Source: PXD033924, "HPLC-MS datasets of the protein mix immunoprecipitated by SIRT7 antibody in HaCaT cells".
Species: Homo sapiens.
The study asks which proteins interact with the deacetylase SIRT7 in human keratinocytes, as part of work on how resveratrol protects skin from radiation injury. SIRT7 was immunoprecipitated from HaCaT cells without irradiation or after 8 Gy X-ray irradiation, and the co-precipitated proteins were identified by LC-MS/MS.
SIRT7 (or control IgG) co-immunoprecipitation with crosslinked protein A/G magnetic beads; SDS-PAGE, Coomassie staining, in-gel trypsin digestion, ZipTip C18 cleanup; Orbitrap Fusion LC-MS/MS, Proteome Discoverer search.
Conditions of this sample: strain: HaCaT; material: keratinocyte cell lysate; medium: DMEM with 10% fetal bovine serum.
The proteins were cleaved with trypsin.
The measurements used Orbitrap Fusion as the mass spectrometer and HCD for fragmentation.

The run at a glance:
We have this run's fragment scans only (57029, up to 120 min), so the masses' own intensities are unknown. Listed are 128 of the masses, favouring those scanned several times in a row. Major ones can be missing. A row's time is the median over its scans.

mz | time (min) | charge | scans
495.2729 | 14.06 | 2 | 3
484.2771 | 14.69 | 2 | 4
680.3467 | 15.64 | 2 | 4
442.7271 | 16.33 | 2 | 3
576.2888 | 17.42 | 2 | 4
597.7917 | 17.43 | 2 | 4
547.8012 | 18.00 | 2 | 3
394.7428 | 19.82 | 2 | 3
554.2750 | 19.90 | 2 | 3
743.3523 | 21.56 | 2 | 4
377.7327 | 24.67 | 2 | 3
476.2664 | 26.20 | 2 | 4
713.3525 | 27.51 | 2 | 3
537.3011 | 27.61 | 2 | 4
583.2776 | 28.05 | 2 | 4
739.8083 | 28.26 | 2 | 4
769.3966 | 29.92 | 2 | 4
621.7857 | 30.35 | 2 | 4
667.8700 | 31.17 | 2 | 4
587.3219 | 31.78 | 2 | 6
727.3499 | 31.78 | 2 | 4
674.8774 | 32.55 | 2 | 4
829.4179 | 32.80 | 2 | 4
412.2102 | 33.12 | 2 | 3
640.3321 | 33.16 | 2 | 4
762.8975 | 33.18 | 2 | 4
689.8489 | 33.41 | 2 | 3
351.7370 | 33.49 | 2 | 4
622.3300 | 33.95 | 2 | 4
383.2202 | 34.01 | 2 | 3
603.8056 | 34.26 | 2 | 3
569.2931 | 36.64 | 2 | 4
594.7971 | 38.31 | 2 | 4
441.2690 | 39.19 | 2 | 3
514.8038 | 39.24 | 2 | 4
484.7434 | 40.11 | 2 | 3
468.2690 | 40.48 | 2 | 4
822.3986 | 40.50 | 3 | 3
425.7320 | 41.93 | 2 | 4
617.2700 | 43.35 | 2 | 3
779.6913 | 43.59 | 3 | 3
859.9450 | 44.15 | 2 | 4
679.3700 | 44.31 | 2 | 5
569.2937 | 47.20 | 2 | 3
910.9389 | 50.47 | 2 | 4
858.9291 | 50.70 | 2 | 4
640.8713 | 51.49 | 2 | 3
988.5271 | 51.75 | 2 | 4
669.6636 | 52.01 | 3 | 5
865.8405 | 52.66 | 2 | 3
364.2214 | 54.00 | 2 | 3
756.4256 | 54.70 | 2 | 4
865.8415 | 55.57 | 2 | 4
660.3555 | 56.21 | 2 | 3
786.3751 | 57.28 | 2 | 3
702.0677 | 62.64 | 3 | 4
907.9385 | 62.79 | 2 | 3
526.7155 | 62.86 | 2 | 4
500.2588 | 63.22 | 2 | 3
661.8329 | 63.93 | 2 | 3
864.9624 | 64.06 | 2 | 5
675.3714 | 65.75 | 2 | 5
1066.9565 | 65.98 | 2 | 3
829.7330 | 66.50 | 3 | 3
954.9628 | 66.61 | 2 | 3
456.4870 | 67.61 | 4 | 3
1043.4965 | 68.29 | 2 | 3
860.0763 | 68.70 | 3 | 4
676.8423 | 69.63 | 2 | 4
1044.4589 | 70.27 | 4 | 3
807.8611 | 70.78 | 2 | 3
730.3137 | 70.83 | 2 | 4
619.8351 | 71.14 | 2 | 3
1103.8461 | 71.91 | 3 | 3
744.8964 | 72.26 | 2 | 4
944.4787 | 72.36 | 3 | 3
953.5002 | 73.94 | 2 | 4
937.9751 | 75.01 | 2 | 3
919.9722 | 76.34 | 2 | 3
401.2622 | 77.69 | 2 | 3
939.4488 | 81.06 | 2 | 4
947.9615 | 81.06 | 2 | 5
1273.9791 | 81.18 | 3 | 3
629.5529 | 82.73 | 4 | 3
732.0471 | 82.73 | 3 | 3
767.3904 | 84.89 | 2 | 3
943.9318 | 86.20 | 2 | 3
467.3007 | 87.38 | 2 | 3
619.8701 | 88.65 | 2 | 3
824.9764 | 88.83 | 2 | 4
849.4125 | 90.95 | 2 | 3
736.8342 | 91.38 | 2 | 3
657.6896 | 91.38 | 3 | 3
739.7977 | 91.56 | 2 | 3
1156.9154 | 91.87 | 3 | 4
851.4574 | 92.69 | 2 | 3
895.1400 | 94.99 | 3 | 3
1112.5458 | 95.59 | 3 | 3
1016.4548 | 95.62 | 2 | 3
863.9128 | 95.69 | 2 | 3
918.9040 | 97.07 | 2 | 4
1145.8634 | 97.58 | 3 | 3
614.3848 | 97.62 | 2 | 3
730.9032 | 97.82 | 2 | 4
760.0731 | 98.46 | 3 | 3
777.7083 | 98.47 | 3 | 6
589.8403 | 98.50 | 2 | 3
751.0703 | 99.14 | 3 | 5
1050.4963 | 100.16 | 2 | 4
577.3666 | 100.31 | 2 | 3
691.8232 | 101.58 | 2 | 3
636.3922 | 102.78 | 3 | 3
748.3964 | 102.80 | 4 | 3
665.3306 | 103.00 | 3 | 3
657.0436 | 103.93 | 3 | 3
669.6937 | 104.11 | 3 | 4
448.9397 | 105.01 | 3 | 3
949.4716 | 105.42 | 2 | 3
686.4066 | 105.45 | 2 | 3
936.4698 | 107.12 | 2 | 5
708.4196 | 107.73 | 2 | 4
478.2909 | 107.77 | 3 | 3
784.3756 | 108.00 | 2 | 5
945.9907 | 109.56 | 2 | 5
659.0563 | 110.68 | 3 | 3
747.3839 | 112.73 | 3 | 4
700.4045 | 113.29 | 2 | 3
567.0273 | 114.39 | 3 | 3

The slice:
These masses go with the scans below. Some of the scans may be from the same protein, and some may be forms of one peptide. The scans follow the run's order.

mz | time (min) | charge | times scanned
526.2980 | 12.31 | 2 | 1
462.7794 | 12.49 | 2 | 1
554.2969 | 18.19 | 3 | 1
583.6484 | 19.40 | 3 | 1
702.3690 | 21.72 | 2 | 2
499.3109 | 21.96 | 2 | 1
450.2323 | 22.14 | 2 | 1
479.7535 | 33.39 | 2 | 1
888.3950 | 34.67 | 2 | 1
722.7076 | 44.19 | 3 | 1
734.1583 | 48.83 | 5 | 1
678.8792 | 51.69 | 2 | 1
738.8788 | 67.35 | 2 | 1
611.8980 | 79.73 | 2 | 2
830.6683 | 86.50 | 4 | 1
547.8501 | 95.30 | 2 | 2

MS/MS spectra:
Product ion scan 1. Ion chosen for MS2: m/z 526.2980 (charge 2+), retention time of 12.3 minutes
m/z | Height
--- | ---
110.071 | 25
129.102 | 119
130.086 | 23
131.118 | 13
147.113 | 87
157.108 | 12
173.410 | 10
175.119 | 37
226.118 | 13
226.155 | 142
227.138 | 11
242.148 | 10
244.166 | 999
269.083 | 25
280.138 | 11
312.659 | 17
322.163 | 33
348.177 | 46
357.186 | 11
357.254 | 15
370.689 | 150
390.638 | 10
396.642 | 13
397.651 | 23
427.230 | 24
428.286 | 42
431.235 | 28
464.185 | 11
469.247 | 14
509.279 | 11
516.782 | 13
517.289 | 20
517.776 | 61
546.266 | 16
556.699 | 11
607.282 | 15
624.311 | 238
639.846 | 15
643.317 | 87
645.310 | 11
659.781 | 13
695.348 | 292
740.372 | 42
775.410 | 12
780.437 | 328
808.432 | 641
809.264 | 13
Ranked matches:
- RSPPADAIPK (prob. 0.99)
Explained peaks:
y2	244.166
b8	808.432
a8	780.437
b7	695.348
b6	624.311
y2-H2O	226.155
y1-H2O	129.102
y1	147.113
b7++	348.177
y4	428.286
y1-NH3	130.086
precursor-H2O++	517.289
b6++	312.659
y3	357.254
b6-NH3	607.282
y2-NH3	227.138
b5	509.279

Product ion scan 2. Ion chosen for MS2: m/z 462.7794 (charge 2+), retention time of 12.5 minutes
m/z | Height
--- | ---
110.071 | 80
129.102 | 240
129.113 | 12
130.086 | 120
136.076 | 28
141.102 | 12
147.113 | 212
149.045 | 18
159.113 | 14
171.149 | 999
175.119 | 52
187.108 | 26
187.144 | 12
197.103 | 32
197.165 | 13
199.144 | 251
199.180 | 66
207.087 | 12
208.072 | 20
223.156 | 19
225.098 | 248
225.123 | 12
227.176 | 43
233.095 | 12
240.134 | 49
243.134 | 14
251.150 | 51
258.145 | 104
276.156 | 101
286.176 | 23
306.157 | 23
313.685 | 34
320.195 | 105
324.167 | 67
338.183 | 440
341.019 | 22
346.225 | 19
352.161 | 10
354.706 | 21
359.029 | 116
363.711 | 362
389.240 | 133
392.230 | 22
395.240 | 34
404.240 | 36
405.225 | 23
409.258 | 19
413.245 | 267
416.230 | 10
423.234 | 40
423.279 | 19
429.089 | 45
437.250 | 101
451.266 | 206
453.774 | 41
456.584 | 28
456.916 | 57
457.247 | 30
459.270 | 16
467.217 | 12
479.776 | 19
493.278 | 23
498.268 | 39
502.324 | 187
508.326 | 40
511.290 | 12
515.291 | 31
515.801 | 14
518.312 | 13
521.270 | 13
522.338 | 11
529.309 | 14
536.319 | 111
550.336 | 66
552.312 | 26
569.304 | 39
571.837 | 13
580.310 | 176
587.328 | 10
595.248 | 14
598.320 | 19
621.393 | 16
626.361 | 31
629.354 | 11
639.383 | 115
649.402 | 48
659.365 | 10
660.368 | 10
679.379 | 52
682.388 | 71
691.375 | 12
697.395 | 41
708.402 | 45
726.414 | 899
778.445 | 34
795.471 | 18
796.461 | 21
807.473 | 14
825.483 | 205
Ranked matches:
- VVSHLIEK (prob. 0.99)
Explained peaks:
a2	171.149
y6	726.414
int(SHL)	338.183
y6++	363.711
y7++	413.245
b2	199.144
int(SH)	225.098
y1-H2O	129.102
y1	147.113
int(SHLI)	451.266
y7	825.483
y4	502.324
y3	389.240
y1-NH3	130.086
y5	639.383
b5	536.319
y5++	320.195
y2-H2O	258.145
y2	276.156
int(VSHL)	437.250
Imm-H	110.071
int(VSH)	324.167
int(LI-CO)	199.180
int(HL)	251.150
b6	649.402
y6-H2O	708.402
int(LI)	227.176
precursor-H2O++	453.774
a5	508.326
b4	423.234
y7-H2O++	404.240
a4	395.240
b7	778.445
int(SH-CO)	197.103
int(VS)	187.108
b4-H2O	405.225
int(HLIE)	493.278
b3	286.176
int(VSH-H2O)	306.157
y6-H2O++	354.706
int(HL-CO)	223.156
int(IE)	243.134
int(VS-CO)	159.113
y7-H2O	807.473
b5-H2O	518.312
int(IE-H2O)	225.123
int(SH-H2O)	207.087

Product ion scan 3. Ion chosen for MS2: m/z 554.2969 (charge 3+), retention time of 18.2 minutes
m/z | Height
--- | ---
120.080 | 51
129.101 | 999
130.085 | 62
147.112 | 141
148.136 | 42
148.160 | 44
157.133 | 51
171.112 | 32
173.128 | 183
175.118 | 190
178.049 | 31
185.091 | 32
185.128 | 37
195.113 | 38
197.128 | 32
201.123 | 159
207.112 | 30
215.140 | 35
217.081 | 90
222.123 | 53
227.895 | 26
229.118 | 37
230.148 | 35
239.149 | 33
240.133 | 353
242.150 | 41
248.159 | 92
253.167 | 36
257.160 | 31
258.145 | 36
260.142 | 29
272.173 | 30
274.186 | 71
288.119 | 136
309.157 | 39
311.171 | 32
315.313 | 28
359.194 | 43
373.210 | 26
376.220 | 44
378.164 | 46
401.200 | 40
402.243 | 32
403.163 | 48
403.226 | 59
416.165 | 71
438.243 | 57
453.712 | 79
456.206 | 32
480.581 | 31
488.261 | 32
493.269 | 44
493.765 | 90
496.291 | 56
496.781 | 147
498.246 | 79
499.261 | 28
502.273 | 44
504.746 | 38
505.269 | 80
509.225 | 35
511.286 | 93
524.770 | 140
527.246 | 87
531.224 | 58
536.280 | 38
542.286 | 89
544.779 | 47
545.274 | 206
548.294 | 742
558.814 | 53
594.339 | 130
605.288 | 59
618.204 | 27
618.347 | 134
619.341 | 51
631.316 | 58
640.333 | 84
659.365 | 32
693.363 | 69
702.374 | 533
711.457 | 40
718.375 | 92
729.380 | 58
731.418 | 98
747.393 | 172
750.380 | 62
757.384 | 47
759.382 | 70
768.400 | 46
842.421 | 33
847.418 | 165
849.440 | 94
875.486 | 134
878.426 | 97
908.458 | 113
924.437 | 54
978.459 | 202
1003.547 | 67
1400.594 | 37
Ranked matches:
- EKSEAIQKELEQTK (prob. 0.99)
Explained peaks:
y1-H2O	129.101
precursor-H2O+++	548.294
y12++	702.374
b2-H2O	240.133
y6	747.393
y1	147.112
int(SEA)	288.119
y5	618.347
y7	875.486
y10++	594.339
y13+++	511.286
y2	248.159
y8-NH3++	493.765
b5-H2O	527.246
b6-H2O	640.333
y4	505.269
y12-H2O++	693.363
y8	1003.547
y1-NH3	130.085
y6-H2O	729.380
y7++	438.243
y9++	558.814
b7-H2O	768.400
y3	376.220
y8-H2O++	493.269
y8++	502.273
y3-NH3	359.194
b2	258.145
a2	230.148
b4-H2O	456.206

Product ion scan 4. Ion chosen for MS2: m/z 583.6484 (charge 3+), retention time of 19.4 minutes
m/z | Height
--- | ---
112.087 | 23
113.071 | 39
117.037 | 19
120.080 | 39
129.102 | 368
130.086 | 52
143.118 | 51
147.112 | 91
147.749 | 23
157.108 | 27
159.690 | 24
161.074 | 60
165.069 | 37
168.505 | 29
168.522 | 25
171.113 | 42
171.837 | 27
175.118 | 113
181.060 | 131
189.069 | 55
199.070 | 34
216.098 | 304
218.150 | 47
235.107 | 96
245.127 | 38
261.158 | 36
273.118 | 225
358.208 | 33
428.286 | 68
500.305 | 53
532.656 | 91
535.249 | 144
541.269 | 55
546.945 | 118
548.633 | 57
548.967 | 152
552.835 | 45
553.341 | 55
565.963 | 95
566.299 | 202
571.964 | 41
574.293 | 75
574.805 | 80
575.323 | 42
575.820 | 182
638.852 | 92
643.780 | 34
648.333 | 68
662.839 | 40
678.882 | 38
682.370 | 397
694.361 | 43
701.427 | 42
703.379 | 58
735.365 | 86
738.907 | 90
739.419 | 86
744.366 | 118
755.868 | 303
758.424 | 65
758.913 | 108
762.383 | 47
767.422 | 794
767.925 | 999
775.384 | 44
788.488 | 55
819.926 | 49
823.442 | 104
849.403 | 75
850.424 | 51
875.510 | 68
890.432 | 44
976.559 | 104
Ranked matches:
- SQGLSGDKTSGFRPIAK (prob. 0.99)
Explained peaks:
y15++ iso1	767.925
y15++	767.422
y13++	682.370
y1-H2O	129.102
b2	216.098
b3	273.118
y15-NH3++	758.913
y9	976.559
y12++	638.852
y1	147.112
y14++	738.907
y4	428.286
y8	875.510
y15-H2O++	758.424
y7	788.488
y10++ iso1	553.341
y1-NH3	130.086
y2	218.150
y10++	552.835
Imm-F	120.080
a3	245.127
b2-NH3	199.070
Imm-R-NH3	112.087

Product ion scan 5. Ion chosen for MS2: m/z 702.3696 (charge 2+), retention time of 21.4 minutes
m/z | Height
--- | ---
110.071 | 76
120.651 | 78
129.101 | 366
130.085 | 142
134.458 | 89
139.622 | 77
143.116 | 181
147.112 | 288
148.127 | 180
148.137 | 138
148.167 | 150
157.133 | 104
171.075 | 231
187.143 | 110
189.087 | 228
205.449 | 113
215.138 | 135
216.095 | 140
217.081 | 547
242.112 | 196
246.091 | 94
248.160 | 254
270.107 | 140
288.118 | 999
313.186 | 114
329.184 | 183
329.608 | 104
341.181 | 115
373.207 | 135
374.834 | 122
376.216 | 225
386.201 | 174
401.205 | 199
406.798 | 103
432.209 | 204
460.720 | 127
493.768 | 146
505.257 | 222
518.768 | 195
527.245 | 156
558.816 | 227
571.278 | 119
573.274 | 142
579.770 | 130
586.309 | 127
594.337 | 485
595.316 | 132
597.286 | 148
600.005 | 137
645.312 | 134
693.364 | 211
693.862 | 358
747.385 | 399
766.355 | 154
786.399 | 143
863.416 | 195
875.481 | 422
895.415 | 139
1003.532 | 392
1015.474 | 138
Relative to scan 3, this peptide measures about 257.14 Da lighter. Recurring here: scan 3's y2, y3, y4, y6, y7, y8, y9++ and y10++.
Ranked matches:
- SEAIQKELEQTK (prob. 0.99)
Explained peaks:
b3	288.118
b2	217.081
y10++	594.337
y7	875.481
y6	747.385
y8	1003.532
y1-H2O	129.101
precursor-NH3++	693.862
y1	147.112
y2	248.160
a2	189.087
y9++	558.816
y3	376.216
y4	505.257
precursor-H2O++	693.364
b4	401.205
b6++	329.184
int(QKE)	386.201
y8-NH3++	493.768
b7	786.399
y1-NH3	130.085
b3-H2O	270.107
a4	373.207
int(AIQ)	313.186

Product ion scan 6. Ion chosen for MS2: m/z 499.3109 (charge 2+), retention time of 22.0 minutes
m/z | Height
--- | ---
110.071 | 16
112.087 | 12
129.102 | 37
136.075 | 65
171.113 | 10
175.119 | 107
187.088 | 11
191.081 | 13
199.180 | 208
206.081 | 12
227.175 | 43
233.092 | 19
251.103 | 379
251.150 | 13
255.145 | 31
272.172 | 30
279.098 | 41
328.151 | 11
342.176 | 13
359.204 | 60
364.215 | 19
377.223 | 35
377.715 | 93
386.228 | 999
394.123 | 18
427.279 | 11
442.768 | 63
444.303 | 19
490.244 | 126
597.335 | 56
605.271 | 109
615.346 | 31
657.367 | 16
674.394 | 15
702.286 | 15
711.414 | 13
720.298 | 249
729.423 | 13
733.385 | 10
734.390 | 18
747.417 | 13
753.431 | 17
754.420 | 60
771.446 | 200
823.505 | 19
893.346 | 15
Ranked matches:
- LIPTELRR (prob. 0.99)
Explained peaks:
y6++	386.228
a2	199.180
y6	771.446
y1	175.119
y6-NH3++	377.715
y7++	442.768
y6-NH3	754.420
int(PTELR)	597.335
b2	227.175
y6-H2O++	377.223
y3	444.303
b7	823.505
y6-H2O	753.431
y5-NH3	657.367
y5	674.394
Imm-R-NH3	112.087
int(PTE)	328.151
y3-NH3	427.279
Further peaks fit a co-eluting peptide: DYDDMSPR, charge 2, m/z 499.70; its peaks: y2 272.172, b2 279.098, y3 359.204, b3 394.123, y4 490.244, y5 605.271, y6 720.298

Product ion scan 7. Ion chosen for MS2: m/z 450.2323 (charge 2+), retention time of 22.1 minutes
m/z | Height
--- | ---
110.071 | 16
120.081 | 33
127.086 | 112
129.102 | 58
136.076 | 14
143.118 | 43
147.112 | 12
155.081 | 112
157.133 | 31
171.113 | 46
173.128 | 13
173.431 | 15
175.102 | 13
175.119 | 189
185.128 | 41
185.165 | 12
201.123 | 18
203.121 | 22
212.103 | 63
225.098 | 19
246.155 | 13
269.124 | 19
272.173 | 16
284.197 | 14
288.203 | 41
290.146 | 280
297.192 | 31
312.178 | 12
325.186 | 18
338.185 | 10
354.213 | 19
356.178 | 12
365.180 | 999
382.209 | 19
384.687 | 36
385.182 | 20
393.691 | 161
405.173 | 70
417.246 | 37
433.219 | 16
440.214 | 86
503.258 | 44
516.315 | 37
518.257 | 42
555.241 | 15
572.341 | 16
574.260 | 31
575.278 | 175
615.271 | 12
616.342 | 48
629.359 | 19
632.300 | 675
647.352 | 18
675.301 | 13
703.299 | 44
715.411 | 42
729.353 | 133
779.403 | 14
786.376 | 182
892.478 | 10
Ranked matches:
- LGPGGLDDR (prob. 0.99)
Explained peaks:
y7++	365.180
y6	632.300
y2	290.146
y1	175.119
y8	786.376
y5	575.278
y8++	393.691
y7	729.353
int(GP)	155.081
int(GP-CO)	127.086
int(PGGLD)	440.214
y3	405.173
int(GPG)	212.103
b2	171.113
a2	143.118
y4	518.257
y8-H2O++	384.687
a4	297.192
a5	354.213
b5	382.209
int(GPGG)	269.124
b4	325.186
int(PGGLDD)	555.241
y6-NH3	615.271
y7-H2O++	356.178

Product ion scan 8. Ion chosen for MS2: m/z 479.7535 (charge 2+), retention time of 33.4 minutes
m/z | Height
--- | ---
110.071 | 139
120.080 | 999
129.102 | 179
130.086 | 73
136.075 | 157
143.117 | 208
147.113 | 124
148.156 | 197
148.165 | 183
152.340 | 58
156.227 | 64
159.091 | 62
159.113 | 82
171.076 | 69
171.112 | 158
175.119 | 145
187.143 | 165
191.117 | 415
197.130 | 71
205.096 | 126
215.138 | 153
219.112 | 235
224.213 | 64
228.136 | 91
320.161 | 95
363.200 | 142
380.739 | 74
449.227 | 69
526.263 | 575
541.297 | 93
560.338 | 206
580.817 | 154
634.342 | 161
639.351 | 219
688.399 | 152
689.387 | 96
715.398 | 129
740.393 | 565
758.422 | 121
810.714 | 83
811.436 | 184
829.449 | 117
Ranked matches:
- FATLYSTR (prob. 0.99)
Explained peaks:
Imm-F	120.080
y4	526.263
y6	740.393
a2	191.117
b2	219.112
y5	639.351
y7	811.436
int(TL-CO)	187.143
Imm-Y	136.075
int(TL)	215.138
y1	175.119
y3	363.200
b3	320.161
int(TL-H2O)	197.130

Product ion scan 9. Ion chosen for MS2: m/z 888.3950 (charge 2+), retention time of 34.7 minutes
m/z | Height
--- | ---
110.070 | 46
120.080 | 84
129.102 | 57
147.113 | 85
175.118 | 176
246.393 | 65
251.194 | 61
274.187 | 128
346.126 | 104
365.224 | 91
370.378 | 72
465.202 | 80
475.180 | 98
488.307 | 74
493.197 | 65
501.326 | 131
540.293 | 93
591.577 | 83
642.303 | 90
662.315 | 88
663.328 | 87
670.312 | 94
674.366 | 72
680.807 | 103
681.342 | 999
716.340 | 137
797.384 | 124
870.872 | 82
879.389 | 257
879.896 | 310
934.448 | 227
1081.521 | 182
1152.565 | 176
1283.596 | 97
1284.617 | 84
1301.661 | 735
Ranked matches:
- ETDFMAFHQEHEVR (prob. 0.99)
Explained peaks:
precursor-NH3++	879.896
precursor-H2O++	879.389
y7	934.448
y8	1081.521
y1	175.118
y9	1152.565
y2	274.187
y6	797.384
b3	346.126
b4-H2O	475.180
y10	1283.596
y4	540.293
y10++	642.303
Imm-F	120.080
a4	465.202
b4	493.197
Imm-H	110.070

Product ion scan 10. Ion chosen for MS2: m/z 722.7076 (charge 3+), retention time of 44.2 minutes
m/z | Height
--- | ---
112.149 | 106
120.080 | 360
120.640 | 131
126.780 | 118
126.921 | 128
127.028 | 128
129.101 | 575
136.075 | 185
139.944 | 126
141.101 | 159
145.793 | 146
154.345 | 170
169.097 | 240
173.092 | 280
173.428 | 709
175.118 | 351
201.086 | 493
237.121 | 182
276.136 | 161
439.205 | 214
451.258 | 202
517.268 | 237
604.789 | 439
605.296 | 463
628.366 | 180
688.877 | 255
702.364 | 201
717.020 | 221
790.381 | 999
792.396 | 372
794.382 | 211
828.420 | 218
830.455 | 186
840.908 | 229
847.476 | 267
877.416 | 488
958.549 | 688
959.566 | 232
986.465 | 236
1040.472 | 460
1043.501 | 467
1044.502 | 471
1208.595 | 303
Ranked matches:
- TSGFRPIAKPAYSPASWSSR (prob. 0.90)
Explained peaks:
y7	790.381
b9	958.549
y8	877.416
y11++ iso1	605.296
y9	1040.472
y11++	604.789
Imm-F	120.080
y1	175.118
b13++	688.877
precursor-NH3+++	717.020
y8++	439.205
b8	830.455
Imm-Y	136.075

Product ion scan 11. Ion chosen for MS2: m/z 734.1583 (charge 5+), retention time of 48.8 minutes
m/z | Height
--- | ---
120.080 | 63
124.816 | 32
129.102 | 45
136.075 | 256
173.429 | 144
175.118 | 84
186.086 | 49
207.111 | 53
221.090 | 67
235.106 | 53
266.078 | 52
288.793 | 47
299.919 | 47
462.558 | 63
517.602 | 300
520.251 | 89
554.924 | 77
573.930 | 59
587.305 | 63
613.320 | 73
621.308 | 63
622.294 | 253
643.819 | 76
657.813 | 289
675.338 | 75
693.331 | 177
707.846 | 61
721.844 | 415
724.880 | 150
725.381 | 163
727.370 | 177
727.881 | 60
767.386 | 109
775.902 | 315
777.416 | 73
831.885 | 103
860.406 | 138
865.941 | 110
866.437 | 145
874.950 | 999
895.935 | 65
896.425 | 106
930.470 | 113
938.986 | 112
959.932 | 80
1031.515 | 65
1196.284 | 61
Ranked matches:
- RLSSAHN[Deamidated]GGSAFGAAGYGGAQPTPPMPTRPVSFHER (prob. 0.80)
- another sequence or form (prob. 0.20)
Explained peaks:
y15++	874.950
b16++	721.844
y13++	775.902
y13+++	517.602
b14++	657.813
Imm-Y	136.075
b13++	622.294
b15++	693.331
y12++	727.370
y15-NH3++	866.437
b19++	860.406
y16-NH3++	930.470
y16++	938.986
y15-H2O++	865.941
b7	767.386
b18++	831.885
b11++	520.251
y1	175.118
b21++	959.932
b18+++	554.924
y10++	613.320
int(GY)	221.090
y19++	1031.515
Imm-F	120.080
int(PTPPMP)	621.308
b15+++	462.558
b19+++	573.930
int(SF)	235.106
int(SF-CO)	207.111
int(GGA)	186.086

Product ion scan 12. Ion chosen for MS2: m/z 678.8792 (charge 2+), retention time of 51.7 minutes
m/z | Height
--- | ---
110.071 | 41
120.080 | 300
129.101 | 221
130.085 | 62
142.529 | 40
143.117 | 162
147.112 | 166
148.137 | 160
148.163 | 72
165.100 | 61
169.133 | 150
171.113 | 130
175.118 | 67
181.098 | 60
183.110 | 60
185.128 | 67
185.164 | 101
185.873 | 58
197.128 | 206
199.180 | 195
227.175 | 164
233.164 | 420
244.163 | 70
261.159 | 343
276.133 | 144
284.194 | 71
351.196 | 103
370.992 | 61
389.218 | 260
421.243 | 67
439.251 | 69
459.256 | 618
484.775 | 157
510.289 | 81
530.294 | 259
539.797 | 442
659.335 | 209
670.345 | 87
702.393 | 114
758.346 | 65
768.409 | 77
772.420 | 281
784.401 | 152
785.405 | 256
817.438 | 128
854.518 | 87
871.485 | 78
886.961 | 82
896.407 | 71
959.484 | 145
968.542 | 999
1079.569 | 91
Ranked matches:
- IFQPVIEAPGASK (prob. 0.99)
Explained peaks:
y10	968.542
y5	459.256
y11-H2O++	539.797
a2	233.164
b2	261.159
Imm-F	120.080
y8	772.420
b3	389.218
y6	530.294
y1-H2O	129.101
y7	659.335
int(PV)	197.128
y1	147.112
y10++	484.775
int(PV-CO)	169.133
int(FQ)	276.133
y11-NH3	1079.569
int(PVIEA)	510.289
y9	871.485
y1-NH3	130.085

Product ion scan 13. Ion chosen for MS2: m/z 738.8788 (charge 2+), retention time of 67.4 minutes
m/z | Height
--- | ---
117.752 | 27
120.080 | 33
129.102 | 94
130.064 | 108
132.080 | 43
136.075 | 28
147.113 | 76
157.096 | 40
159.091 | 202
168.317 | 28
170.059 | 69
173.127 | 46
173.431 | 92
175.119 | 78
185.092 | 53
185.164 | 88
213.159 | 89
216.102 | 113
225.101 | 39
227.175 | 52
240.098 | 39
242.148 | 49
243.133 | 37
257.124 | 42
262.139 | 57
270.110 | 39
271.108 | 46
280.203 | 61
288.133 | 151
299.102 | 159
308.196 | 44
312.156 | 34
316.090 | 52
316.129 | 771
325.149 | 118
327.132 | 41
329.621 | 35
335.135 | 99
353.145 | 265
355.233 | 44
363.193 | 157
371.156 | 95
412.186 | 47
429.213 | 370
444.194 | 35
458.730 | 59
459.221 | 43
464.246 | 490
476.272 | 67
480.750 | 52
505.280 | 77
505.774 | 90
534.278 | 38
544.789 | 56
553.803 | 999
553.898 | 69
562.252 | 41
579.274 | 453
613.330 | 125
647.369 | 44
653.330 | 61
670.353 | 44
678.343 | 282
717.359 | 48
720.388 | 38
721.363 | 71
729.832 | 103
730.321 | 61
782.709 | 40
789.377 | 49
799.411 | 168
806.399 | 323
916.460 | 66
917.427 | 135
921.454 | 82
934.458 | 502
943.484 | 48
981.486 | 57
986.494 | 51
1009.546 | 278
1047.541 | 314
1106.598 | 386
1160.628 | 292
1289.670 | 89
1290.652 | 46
Ranked matches:
- [Gln->pyro-Glu]-QGTTPPIWHLTDK (prob. 0.98)
Explained peaks:
y9++	553.803
y9	1106.598
b7	678.343
y8	1009.546
b4-H2O	353.145
Imm-W	159.091
y6	799.411
y5	613.330
b4	371.156
y1-H2O	129.102
y8++	505.280
y1	147.113
y4	476.272
y2	262.139
int(PPI)	308.196
int(PIWHL)	647.369
b3	270.110
Further peaks fit a co-eluting peptide: WELLQQVDTSTR, charge 2, m/z 738.38; its peaks: y1 175.119, b2 316.129, b3 429.213, y4 464.246, y5 579.274, b5 670.353, y7 806.399, y8 934.458, y9 1047.541, y10 1160.628, y11 1289.670

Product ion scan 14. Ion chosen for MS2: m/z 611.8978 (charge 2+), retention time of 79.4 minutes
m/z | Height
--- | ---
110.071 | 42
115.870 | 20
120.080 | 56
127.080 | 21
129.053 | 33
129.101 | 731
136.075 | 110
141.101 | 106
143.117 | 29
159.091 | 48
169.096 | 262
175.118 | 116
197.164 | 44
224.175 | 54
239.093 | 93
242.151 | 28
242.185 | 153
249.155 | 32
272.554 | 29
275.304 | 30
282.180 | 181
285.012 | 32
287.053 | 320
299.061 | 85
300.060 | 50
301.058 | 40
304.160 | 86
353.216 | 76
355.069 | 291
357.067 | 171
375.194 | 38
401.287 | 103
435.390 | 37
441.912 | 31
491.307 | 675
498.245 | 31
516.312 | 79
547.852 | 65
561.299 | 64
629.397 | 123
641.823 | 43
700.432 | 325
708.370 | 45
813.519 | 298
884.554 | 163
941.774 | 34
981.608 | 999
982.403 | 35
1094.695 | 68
Ranked matches:
- KLPAIALDLLR (prob. 0.99)
Explained peaks:
y9	981.608
y9++	491.307
y6	700.432
y7	813.519
int(PA)	169.096
int(LPA)	282.180
y8	884.554
b2	242.185
y5	629.397
y1	175.118
int(PA-CO)	141.101
y3	401.287
y4	516.312
int(PAIA)	353.216
y10	1094.695
y10++	547.852
b2-H2O	224.175

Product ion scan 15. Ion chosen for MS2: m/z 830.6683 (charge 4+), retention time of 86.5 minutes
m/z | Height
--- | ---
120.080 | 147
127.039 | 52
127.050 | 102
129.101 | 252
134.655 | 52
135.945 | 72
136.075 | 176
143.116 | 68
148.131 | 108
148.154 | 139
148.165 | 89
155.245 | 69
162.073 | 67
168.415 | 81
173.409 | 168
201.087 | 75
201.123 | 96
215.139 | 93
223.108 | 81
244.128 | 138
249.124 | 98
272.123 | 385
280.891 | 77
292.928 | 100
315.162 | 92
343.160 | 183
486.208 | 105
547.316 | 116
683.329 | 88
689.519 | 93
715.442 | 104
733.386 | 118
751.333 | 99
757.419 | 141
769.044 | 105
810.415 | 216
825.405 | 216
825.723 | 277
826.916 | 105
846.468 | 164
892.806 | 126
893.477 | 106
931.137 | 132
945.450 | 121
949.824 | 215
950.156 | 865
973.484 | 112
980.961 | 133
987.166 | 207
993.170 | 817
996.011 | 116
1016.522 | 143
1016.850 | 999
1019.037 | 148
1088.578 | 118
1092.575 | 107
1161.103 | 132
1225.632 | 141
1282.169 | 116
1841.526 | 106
Ranked matches:
- GDVAEGDLIEHFSQ[Deamidated]FGTVEKAEIIADKQSGK (prob. 0.65)
- GDVAEGDLIEHFSQFGTVEKAEIIADKQSGK with an M+1 precursor (prob. 0.10)
- another sequence or form (prob. 0.25)
Explained peaks, assuming the first:
y28+++	1016.850
y26+++	950.156
y27+++	993.170
b3	272.123
y1-H2O	129.101
b23+++	825.405
b4	343.160
y8	846.468
y19++	1019.037
Imm-F	120.080
y22++	1225.632
a3	244.128
y25+++	931.137
y21++	1161.103
y24+++	892.806
y10	1088.578
y7	733.386
y23++	1282.169
y5	547.316
y20++	1092.575
int(TV)	201.123
int(AE)	201.087

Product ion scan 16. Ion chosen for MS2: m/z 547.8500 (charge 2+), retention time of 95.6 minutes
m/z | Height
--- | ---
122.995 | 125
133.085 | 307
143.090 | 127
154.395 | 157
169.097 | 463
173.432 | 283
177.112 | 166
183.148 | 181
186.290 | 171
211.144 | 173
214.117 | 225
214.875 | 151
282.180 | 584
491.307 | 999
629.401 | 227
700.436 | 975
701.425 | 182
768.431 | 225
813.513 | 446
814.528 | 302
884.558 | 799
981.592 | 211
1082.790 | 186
Compared with scan 14, the neutral mass is about 128.10 Da lighter. The peaks in common include scan 14's y5, y6, y7, y8, y9 and y9++.
Ranked matches:
- LPAIALDLLR (prob. 0.99)
Explained peaks:
y9++	491.307
y6	700.436
y8	884.558
b3	282.180
int(PA)	169.097
y7	813.513
y5	629.401
y9	981.592
a2	183.148
b2	211.144

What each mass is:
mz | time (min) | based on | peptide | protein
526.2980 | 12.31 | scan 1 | RSPPADAIPK | RCC1
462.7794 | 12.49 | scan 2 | VVSHLIEK | PKP3
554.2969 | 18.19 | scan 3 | EKSEAIQKELEQTK | SUN1
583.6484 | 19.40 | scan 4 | SQGLSGDKTSGFRPIAK | PKP3
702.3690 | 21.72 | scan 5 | SEAIQKELEQTK | SUN1
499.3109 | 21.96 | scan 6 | LIPTELRR | IMP4
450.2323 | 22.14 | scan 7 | LGPGGLDDR | PKP3
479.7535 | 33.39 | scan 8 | FATLYSTR | ENDOD1
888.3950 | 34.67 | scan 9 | ETDFMAFHQEHEVR | SUN1
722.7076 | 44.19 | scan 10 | TSGFRPIAKPAYSPASWSSR | PKP3
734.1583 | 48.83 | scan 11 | RLSSAHN[Deamidated]GGSAFGAAGYGGAQPTPPMPTRPVSFHER (uncertain) | PKP3, if the peptide is right
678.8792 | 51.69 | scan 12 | IFQPVIEAPGASK | DIDO1
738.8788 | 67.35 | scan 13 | [Gln->pyro-Glu]-QGTTPPIWHLTDK | ADAR
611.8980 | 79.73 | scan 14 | KLPAIALDLLR | MYBBP1A
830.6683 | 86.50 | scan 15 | GDVAEGDLIEHFSQ[Deamidated]FGTVEKAEIIADKQSGK (uncertain) | HNRNPA0, if the peptide is right
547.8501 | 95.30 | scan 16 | LPAIALDLLR | MYBBP1A

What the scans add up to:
- Scans 2, 4, 7 and 10: 4 peptides of Plakophilin-3 (PKP3, Q9Y446). These scans cover residues 95-122, 186-194 and 696-703 of its 797 residues. Scan 11 may belong here too.
- Scans 3, 5 and 9: 3 peptides of SUN domain-containing protein 1 (SUN1, O94901). These scans cover residues 421-434 and 447-460 of its 785 residues.
- Scans 14 and 16: 2 peptides of Myb-binding protein 1A (MYBBP1A, Q9BQG0). These scans cover residues 263-273 of its 1328 residues.